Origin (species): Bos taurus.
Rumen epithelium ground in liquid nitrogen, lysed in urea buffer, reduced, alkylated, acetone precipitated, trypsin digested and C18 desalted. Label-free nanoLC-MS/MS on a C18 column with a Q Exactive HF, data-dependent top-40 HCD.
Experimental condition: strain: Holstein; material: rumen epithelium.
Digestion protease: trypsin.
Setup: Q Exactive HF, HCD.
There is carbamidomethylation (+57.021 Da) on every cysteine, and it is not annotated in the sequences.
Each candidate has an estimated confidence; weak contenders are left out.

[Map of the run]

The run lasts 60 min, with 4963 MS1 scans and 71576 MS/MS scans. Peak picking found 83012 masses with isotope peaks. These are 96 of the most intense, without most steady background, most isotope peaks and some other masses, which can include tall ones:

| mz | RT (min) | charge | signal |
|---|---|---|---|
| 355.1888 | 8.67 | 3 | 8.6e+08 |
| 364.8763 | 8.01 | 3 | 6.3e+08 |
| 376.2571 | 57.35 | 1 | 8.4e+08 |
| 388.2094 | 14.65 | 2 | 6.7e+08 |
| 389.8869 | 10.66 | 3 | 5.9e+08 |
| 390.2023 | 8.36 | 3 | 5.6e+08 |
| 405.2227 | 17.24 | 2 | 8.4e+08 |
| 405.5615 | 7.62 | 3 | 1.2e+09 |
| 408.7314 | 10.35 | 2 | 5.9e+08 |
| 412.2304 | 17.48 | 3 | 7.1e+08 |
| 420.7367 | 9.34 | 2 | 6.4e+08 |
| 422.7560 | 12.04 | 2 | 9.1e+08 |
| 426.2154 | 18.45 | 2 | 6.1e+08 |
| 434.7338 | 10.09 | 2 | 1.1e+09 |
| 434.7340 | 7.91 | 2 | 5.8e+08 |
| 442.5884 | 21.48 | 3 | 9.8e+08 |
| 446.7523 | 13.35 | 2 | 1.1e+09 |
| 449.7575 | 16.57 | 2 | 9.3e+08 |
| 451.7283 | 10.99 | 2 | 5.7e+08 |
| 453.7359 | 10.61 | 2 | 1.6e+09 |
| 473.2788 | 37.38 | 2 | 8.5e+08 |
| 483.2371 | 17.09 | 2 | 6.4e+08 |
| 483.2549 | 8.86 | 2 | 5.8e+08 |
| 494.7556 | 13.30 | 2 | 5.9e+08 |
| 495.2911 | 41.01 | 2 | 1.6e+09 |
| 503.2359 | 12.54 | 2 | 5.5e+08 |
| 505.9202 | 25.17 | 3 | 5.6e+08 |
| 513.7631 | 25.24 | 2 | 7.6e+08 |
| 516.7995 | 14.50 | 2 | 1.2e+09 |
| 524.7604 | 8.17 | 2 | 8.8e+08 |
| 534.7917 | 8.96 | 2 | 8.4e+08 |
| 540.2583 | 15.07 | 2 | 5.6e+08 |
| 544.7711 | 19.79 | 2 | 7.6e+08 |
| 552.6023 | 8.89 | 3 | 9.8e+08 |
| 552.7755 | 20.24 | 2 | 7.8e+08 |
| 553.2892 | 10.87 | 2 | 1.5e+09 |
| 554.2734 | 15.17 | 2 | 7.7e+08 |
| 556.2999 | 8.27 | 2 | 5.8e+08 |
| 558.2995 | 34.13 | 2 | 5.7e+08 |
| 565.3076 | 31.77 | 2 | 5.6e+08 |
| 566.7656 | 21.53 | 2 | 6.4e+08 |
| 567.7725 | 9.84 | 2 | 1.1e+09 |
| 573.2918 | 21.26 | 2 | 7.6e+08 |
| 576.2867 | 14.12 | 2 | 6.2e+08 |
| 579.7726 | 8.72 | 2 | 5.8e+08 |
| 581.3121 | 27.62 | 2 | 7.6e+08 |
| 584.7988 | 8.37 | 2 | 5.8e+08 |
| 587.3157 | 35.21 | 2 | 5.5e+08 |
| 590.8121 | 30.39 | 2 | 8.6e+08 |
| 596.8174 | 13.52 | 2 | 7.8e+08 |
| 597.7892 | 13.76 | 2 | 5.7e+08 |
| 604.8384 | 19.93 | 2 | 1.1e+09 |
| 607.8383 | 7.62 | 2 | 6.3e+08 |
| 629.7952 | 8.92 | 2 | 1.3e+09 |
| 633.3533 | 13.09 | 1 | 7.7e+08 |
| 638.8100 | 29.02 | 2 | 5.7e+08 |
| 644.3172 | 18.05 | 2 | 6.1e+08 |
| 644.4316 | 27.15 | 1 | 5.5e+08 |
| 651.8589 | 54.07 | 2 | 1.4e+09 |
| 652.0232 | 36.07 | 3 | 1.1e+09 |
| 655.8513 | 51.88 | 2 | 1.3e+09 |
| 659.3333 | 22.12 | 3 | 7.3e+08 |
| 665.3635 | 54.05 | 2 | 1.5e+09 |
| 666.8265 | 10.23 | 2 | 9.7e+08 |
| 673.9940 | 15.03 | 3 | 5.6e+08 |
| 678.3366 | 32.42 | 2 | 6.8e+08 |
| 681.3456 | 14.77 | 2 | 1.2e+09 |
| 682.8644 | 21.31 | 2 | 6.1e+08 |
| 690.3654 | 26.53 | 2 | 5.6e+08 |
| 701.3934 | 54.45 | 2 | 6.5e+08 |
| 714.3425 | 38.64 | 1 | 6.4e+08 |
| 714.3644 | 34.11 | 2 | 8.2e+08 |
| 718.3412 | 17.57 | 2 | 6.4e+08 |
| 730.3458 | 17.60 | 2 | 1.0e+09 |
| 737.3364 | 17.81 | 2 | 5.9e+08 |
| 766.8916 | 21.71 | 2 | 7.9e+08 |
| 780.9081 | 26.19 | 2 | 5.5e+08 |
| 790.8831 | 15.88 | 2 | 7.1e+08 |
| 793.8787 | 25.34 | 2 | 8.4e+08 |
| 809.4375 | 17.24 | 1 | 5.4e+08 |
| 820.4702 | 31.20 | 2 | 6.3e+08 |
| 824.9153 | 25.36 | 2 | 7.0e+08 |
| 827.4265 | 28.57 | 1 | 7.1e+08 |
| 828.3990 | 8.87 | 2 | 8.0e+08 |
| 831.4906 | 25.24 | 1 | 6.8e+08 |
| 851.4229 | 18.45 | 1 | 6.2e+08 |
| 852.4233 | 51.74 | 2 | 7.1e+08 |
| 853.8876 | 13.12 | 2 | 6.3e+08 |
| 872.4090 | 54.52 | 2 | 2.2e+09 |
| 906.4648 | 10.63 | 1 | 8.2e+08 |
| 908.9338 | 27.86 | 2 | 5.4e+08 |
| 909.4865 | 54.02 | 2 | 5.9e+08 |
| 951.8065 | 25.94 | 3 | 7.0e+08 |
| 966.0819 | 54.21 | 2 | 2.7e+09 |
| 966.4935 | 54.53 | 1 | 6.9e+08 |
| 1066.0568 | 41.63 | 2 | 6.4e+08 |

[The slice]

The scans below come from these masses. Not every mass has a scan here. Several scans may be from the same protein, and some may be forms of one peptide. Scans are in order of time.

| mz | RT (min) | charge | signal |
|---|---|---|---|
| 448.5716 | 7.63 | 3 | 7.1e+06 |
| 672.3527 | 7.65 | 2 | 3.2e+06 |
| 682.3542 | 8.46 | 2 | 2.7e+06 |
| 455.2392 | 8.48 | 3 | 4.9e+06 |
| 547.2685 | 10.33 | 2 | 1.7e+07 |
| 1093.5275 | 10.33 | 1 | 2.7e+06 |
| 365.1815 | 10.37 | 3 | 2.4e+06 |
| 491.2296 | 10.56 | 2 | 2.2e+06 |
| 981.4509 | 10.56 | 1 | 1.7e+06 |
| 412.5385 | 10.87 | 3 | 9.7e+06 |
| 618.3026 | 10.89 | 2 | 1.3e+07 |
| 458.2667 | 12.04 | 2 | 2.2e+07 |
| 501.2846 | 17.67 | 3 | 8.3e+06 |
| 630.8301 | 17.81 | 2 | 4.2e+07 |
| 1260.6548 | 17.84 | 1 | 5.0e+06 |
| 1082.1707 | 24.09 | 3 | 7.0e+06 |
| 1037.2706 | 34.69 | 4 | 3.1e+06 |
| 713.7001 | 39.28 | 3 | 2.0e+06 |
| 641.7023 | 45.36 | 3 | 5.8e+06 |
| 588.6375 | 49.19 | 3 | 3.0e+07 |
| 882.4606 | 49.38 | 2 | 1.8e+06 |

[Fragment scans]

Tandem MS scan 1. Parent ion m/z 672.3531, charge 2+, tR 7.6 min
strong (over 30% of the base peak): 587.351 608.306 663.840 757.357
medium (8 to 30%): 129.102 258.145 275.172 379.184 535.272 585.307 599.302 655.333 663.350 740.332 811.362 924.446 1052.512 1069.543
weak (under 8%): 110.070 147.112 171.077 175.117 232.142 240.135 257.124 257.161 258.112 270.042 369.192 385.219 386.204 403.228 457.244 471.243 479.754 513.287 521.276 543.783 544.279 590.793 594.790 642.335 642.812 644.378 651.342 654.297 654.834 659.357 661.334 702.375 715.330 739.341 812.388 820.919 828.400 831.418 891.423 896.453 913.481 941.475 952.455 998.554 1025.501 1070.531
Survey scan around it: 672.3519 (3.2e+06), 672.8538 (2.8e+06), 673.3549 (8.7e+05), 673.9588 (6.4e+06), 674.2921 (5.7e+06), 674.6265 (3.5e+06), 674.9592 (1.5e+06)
Peaks accounted for: parent-NH3(2+) (663.840) | y5 (587.351) | b6 (757.357) | b10(2+) (599.302) | parent-H2O(2+) (663.350) | b9(2+) (535.272) | b6-NH3 (740.332) | y2-NH3 (258.145) | b9-NH3 (1052.512) | b6(2+) (379.184) | y2 (275.172) | b8-NH3 (924.446) | y10-H2O(2+) (585.307) | b9 (1069.543) | b7-NH3 (811.362) | y1-H2O (129.102) | b5 (642.335) | y3-H2O (385.219) | b8 (941.475) | y1 (147.112) | y2-H2O (257.161) | y3-NH3 (386.204) | y3 (403.228) | b8(2+) (471.243) | y6 (702.375) | b4 (513.287) | b6-H2O (739.341) | internal QQ (257.124) | a8 (913.481) | b10-NH3(2+) (590.793) | b7 (828.400) | y7 (831.418)
Match: RRAEEDALQQK, very strong

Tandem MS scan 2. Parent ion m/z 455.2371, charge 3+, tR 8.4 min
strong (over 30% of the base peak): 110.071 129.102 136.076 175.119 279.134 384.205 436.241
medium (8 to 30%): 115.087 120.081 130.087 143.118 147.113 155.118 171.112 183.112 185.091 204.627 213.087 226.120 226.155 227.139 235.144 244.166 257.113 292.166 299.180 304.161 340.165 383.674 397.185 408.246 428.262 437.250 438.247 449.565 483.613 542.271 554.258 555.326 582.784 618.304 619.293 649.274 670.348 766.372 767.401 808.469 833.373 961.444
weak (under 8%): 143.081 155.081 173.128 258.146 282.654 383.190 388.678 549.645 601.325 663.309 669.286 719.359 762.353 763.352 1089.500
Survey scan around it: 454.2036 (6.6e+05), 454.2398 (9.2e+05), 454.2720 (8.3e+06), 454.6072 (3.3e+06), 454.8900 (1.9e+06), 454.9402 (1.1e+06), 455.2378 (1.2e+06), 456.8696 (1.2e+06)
Peaks accounted for: y1-H2O (129.102) | y10(2+) (618.304) | y1 (147.113) | y1-NH3 (130.087) | y9(2+) (582.784) | F immonium (120.081) | parent-NH3(3+) (449.565) | b2-NH3 (183.112) | y2-NH3 (258.146)
Match: KAVEDRFDQQK, strong

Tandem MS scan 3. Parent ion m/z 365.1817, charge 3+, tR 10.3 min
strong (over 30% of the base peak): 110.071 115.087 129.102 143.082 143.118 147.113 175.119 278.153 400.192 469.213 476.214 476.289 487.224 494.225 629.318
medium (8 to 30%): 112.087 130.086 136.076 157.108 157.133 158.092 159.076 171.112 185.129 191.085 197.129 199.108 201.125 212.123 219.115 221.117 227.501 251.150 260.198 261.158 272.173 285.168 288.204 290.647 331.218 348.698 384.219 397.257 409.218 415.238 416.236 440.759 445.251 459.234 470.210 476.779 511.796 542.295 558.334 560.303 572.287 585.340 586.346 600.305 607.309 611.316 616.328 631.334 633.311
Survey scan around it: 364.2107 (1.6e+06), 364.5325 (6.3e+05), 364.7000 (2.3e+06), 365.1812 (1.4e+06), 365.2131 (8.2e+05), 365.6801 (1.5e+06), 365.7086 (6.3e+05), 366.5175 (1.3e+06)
Peaks accounted for: b4 (487.224) | b3 (400.192) | y1 (147.113) | y1-H2O (129.102) | y4 (494.225) | y4-H2O (476.214) | y8(2+) (469.213) | y2 (278.153) | y1-NH3 (130.086) | b2 (285.168) | b5 (600.305) | R-NH3 immonium (112.087) | y5 (607.309)
Match: RQDSLESMK, very strong

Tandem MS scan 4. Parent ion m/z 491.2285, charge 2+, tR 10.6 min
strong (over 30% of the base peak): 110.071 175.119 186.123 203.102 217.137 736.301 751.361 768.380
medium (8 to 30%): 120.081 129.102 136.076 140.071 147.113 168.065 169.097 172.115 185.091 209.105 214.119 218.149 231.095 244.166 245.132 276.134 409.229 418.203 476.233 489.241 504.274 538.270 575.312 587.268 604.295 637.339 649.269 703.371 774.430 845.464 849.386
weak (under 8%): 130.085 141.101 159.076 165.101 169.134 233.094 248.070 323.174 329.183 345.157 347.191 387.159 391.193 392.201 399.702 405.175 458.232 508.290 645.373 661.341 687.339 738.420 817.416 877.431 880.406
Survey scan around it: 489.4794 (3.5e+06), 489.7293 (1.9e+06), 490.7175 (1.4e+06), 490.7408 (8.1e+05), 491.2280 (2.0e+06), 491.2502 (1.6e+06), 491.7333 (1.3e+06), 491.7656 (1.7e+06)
Peaks accounted for: a2 (203.102) | y6 (751.361) | b2 (231.095) | y2 (218.149) | y4 (476.233) | y1-H2O (129.102) | F immonium (120.081) | y5-NH3 (587.268) | y1 (147.113) | y5 (604.295) | y7 (880.406) | y3-H2O (329.183) | y4-H2O (458.232) | y3 (347.191) | internal EFQ (405.175) | y1-NH3 (130.085)
Match: TEFQEEAK, very strong
Likely interfering peptide: NVMVEPHR (2+), giving y1 (175.119) | b2 (214.119) | b3 (345.157) | y3 (409.229) | y4 (538.270) | y5 (637.339) | y6 (768.380)

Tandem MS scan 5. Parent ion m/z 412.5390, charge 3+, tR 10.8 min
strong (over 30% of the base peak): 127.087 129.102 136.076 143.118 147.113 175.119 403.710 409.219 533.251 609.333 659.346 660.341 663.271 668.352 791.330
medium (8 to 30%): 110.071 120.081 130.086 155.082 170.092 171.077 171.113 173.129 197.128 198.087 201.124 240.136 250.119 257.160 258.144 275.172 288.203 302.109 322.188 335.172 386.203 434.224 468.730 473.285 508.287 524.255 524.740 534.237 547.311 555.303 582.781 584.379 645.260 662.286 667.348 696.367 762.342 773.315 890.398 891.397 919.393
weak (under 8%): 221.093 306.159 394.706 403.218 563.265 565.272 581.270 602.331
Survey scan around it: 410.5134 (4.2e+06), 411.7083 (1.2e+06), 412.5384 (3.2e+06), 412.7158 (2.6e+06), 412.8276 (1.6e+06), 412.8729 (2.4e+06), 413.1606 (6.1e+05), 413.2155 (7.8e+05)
Peaks accounted for: a2 (143.118) | y1-H2O (129.102) | y8(2+) (533.251) | y1 (147.113) | y2-NH3 (258.144) | b2 (171.113) | y8-NH3(2+) (524.740) | y1-NH3 (130.086) | y7(2+) (468.730) | y9(2+) (582.781) | y3-NH3 (386.203) | y2-H2O (257.160) | F immonium (120.081) | y2 (275.172)
Match: AVEDRFDQQK, very strong

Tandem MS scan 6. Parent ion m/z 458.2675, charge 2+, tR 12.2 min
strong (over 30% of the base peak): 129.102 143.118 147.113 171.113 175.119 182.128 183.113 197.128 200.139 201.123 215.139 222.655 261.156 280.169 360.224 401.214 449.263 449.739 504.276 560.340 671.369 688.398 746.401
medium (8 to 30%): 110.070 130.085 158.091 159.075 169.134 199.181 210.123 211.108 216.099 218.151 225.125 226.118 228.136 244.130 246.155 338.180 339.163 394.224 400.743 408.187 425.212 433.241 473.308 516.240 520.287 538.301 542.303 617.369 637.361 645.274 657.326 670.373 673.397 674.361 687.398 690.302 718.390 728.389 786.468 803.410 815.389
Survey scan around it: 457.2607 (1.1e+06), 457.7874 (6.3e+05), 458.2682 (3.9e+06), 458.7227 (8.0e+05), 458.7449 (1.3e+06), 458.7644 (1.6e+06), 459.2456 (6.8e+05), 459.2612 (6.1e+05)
Peaks accounted for: y2 (261.156) | y1-H2O (129.102) | a2 (200.139) | y1 (147.113) | y5 (560.340) | y6-NH3 (671.369) | y6 (688.398) | parent-H2O(2+) (449.263) | y3 (360.224) | y2-NH3 (244.130) | b2-H2O (210.123) | b5-H2O (538.301) | b3-NH3 (339.163) | y1-NH3 (130.085) | b2 (228.136) | y4 (473.308) | b3-H2O (338.180) | b4-H2O (425.212) | b6-H2O (637.361) | b2-NH3 (211.108)
Match: QVQSLVNK, very strong

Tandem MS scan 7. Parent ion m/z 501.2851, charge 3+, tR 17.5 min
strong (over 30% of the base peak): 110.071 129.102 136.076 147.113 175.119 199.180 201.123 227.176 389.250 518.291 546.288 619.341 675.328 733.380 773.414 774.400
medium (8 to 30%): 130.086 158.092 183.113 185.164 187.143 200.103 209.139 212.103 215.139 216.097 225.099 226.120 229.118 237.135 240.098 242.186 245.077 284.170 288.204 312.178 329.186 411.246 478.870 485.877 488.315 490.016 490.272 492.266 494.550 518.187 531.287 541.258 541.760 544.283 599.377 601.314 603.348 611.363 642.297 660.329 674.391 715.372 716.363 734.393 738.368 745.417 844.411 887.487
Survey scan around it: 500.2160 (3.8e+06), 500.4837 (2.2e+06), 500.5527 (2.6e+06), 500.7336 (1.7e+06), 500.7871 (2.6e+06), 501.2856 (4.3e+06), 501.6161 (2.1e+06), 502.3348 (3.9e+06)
Peaks accounted for: y1 (175.119) | y6 (733.380) | y4 (518.291) | y5 (619.341) | y3 (389.250) | y6-NH3 (716.363) | y7-NH3 (844.411) | y6-H2O (715.372) | y1-NH3 (158.092) | y2 (288.204) | b2 (242.186)
Match: LKNTLAQNTETLR, very strong
Likely interfering peptide: LLVEAEQAK (2+), giving y1 (147.113) | b2 (227.176) | y5 (546.288) | y6 (675.328) | y7 (774.400) | y8 (887.487)

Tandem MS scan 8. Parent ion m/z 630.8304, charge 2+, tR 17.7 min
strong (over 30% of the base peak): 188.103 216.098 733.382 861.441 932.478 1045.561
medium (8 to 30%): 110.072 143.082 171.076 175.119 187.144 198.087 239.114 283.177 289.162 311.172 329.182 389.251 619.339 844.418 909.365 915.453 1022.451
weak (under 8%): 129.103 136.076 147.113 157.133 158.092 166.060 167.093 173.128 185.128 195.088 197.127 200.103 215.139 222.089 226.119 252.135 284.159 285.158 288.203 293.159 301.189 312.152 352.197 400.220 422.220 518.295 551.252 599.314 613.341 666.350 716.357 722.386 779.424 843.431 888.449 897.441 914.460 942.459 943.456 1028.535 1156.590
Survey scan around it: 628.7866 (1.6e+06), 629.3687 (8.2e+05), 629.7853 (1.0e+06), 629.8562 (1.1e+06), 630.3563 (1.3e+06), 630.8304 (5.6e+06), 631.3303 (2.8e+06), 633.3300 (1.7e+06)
Against scan 7, this peptide measures about 241.19 Da lighter. Shared peaks include that scan's y1, y2, y3, y4, y5 and y6.
Peaks accounted for: y8 (932.478) | b2 (216.098) | y7 (861.441) | y9 (1045.561) | y6 (733.382) | a2 (188.103) | y1 (175.119) | b2-H2O (198.087) | y7-NH3 (844.418) | b3 (329.182) | b3-H2O (311.172) | y5 (619.339) | y8-NH3 (915.453) | internal TL-CO (187.144) | y3 (389.251) | y4 (518.295) | y7-H2O (843.431) | y6-NH3 (716.357) | a3 (301.189) | internal TL (215.139) | internal AQ (200.103) | y2 (288.203) | b4 (400.220) | y7-H2O(2+) (422.220) | internal LA (185.128) | internal TL-H2O (197.127) | b3-NH3 (312.152) | internal LA-CO (157.133) | y9-NH3 (1028.535) | y8-H2O (914.460) | y1-NH3 (158.092)
Match: NTLAQNTETLR, very strong

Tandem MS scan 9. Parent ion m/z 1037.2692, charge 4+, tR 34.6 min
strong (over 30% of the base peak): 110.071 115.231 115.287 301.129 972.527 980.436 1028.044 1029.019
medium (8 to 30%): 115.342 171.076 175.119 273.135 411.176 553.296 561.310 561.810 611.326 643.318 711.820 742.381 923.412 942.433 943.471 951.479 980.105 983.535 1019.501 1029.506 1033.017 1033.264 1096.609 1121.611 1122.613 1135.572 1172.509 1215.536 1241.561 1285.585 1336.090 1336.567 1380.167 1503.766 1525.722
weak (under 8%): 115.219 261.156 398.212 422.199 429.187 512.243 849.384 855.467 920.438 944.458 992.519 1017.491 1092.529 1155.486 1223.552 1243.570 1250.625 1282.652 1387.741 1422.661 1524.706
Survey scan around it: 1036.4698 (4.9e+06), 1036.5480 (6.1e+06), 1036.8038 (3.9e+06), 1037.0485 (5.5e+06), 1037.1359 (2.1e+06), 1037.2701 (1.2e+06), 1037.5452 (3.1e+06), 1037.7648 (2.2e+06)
Peaks accounted for: b2 (301.129) | H immonium (110.071) | y10 (1172.509) | a2 (273.135) | b6 (742.381) | y27(2+) (1525.722) | parent-NH3(4+) (1033.017) | y11 (1285.585) | b3-H2O (411.176) | b5 (643.318) | parent-NH3(4+) isotope (1033.264) | y24(2+) (1380.167) | b9 (1096.609) | y5 (611.326) | b8 (983.535) | y30(3+) (1135.572) | y12(2+) (711.820) | y27(3+) (1017.491) | b3 (429.187) | y2 (261.156) | b7 (855.467) | y3 (398.212) | y24(3+) (920.438) | b12 (1387.741) | y34(3+) (1282.652) | y12 (1422.661) | y10-NH3 (1155.486)
Match: HYQTLVIQLPGHPQHQTVTTTEITHLGTCQDVNHNK, strong

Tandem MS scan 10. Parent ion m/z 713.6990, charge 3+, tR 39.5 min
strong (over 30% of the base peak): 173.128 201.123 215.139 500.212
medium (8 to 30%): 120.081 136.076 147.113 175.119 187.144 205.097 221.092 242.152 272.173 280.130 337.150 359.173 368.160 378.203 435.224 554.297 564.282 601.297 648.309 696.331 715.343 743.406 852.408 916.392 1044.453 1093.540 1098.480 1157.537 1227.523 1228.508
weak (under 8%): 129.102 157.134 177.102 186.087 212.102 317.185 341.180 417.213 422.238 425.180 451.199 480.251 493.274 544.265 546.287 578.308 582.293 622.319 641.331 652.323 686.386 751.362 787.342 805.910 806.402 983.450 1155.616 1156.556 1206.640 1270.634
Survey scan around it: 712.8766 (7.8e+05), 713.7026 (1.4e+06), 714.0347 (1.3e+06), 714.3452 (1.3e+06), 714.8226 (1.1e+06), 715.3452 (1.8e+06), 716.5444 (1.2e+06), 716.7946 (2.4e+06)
Peaks accounted for: a2 (173.128) | b2 (201.123) | y10 (1157.537) | y1 (175.119) | y9 (1044.453) | y10-CH4SO (1093.540) | y8 (916.392) | y7 (787.342) | y11 (1270.634) | y15(2+) (805.910) | internal PSGV (341.180)
Match: TVIQSPSGVILQEAADM[+15.9949]HAR, strong

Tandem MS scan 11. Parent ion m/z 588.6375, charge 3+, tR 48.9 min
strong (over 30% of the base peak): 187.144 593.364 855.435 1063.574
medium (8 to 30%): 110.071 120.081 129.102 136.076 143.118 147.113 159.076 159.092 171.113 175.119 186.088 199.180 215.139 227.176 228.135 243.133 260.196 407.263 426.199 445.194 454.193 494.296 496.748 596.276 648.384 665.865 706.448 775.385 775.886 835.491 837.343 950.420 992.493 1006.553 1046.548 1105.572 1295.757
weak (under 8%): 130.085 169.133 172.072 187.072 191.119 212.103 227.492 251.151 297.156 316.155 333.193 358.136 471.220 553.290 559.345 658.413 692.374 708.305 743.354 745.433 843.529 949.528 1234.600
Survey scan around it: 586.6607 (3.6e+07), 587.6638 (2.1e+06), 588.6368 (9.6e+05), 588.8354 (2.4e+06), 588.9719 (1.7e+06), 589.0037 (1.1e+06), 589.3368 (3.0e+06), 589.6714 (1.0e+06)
Peaks accounted for: a2 (187.144) | y6 (855.435) | y7 (992.493) | y12(2+) isotope (775.886) | b2 (215.139) | y12(2+) (775.385) | F immonium (120.081) | y1 (175.119) | y7(2+) (496.748) | H immonium (110.071) | Y immonium (136.076) | y8 (1105.572) | internal SDLE (445.194) | y5 (692.374) | y9 (1234.600) | y8(2+) (553.290)
Match: TISDLELHYQEFIR, very strong
Likely interfering peptide: LGGNEIVSFLK (2+), giving y1 (147.113) | b2 (171.113) | b3 (228.135) | y2 (260.196) | y3 (407.263) | b5 (471.220) | y4 (494.296) | y5 (593.364) | y6 (706.448) | y7 (835.491) | y8 (949.528) | y9 (1006.553) | y10 (1063.574)

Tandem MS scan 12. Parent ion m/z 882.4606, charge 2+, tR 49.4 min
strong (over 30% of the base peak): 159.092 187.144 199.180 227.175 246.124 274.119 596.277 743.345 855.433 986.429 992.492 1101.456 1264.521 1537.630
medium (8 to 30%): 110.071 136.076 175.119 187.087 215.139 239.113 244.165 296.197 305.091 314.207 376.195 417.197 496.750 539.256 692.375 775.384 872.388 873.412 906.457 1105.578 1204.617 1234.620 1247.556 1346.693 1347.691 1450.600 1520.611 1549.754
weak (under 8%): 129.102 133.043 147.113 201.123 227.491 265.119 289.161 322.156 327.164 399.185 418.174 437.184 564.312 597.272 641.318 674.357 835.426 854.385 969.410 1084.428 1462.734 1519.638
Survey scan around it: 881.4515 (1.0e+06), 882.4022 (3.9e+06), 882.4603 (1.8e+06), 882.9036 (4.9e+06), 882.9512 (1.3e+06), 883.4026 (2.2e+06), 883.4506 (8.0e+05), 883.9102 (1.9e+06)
The same neutral mass as scan 11, at another charge and at about the same time. The peaks in common include scan 11's y1, y5, y6, y7, y7(2+), y8, y9 and y12(2+).
Peaks accounted for: a2 (187.144) | y7 (992.492) | y6 (855.433) | y1 (175.119) | y8 (1105.578) | y12 (1549.754) | y9 (1234.620) | b2 (215.139) | y12(2+) (775.384) | Y immonium (136.076) | y10 (1347.691) | b4 (417.197) | y5 (692.375) | H immonium (110.071) | y7(2+) (496.750) | y10(2+) (674.357) | b6-H2O (641.318) | y4 (564.312) | b4-H2O (399.185) | y11 (1462.734)
Match: TISDLELHYQEFIR, strong
Likely interfering peptide: LISWYDNEFGYSNR (2+), giving b2 (227.175) | y2 (289.161) | b3 (314.207) | y3 (376.195) | y4 (539.256) | y5 (596.277) | y6 (743.345) | y7 (872.388) | y8 (986.429) | y9 (1101.456) | y10 (1264.521) | y11 (1450.600) | y12 (1537.630)

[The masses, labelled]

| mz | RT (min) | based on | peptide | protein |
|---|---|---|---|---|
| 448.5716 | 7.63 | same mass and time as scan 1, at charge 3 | RRAEEDALQQK | DSP |
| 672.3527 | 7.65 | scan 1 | RRAEEDALQQK | DSP |
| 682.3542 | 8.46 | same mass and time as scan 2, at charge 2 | KAVEDRFDQQK | DSP |
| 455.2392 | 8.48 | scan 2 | KAVEDRFDQQK | DSP |
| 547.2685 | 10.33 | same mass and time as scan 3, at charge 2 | RQDSLESMK | DSP |
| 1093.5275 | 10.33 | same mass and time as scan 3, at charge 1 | RQDSLESMK | DSP |
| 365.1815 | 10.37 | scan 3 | RQDSLESMK | DSP |
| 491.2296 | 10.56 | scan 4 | TEFQEEAK | DSP |
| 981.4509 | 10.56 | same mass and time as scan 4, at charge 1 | TEFQEEAK | DSP |
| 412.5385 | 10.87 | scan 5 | AVEDRFDQQK | DSP |
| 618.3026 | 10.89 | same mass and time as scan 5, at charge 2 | AVEDRFDQQK | DSP |
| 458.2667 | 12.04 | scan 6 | QVQSLVNK | DSP |
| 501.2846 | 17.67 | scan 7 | LKNTLAQNTETLR | DSP |
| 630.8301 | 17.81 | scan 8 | NTLAQNTETLR | DSP |
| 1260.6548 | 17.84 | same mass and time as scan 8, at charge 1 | NTLAQNTETLR | DSP |
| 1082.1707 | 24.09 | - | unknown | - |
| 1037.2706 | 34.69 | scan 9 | HYQTLVIQLPGHPQHQTVTTTEITHLGTCQDVNHNK | DSP |
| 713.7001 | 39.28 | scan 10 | TVIQSPSGVILQEAADM[+15.9949]HAR | DSP |
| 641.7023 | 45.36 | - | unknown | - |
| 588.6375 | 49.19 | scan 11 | TISDLELHYQEFIR | DSP |
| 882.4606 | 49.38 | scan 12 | TISDLELHYQEFIR | DSP |

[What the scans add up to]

- Scans 1, 2, 3, 4, 5, 6, 7, 8, 9, 10, 11 and 12: 11 peptides of Desmoplakin (DSP, E1BKT9). These scans cover residues 444-451, 589-602, 628-663, 918-926, 993-1012, 1136-1146, 1278-1288, 1342-1349 and 1422-1434 of its 2889 residues.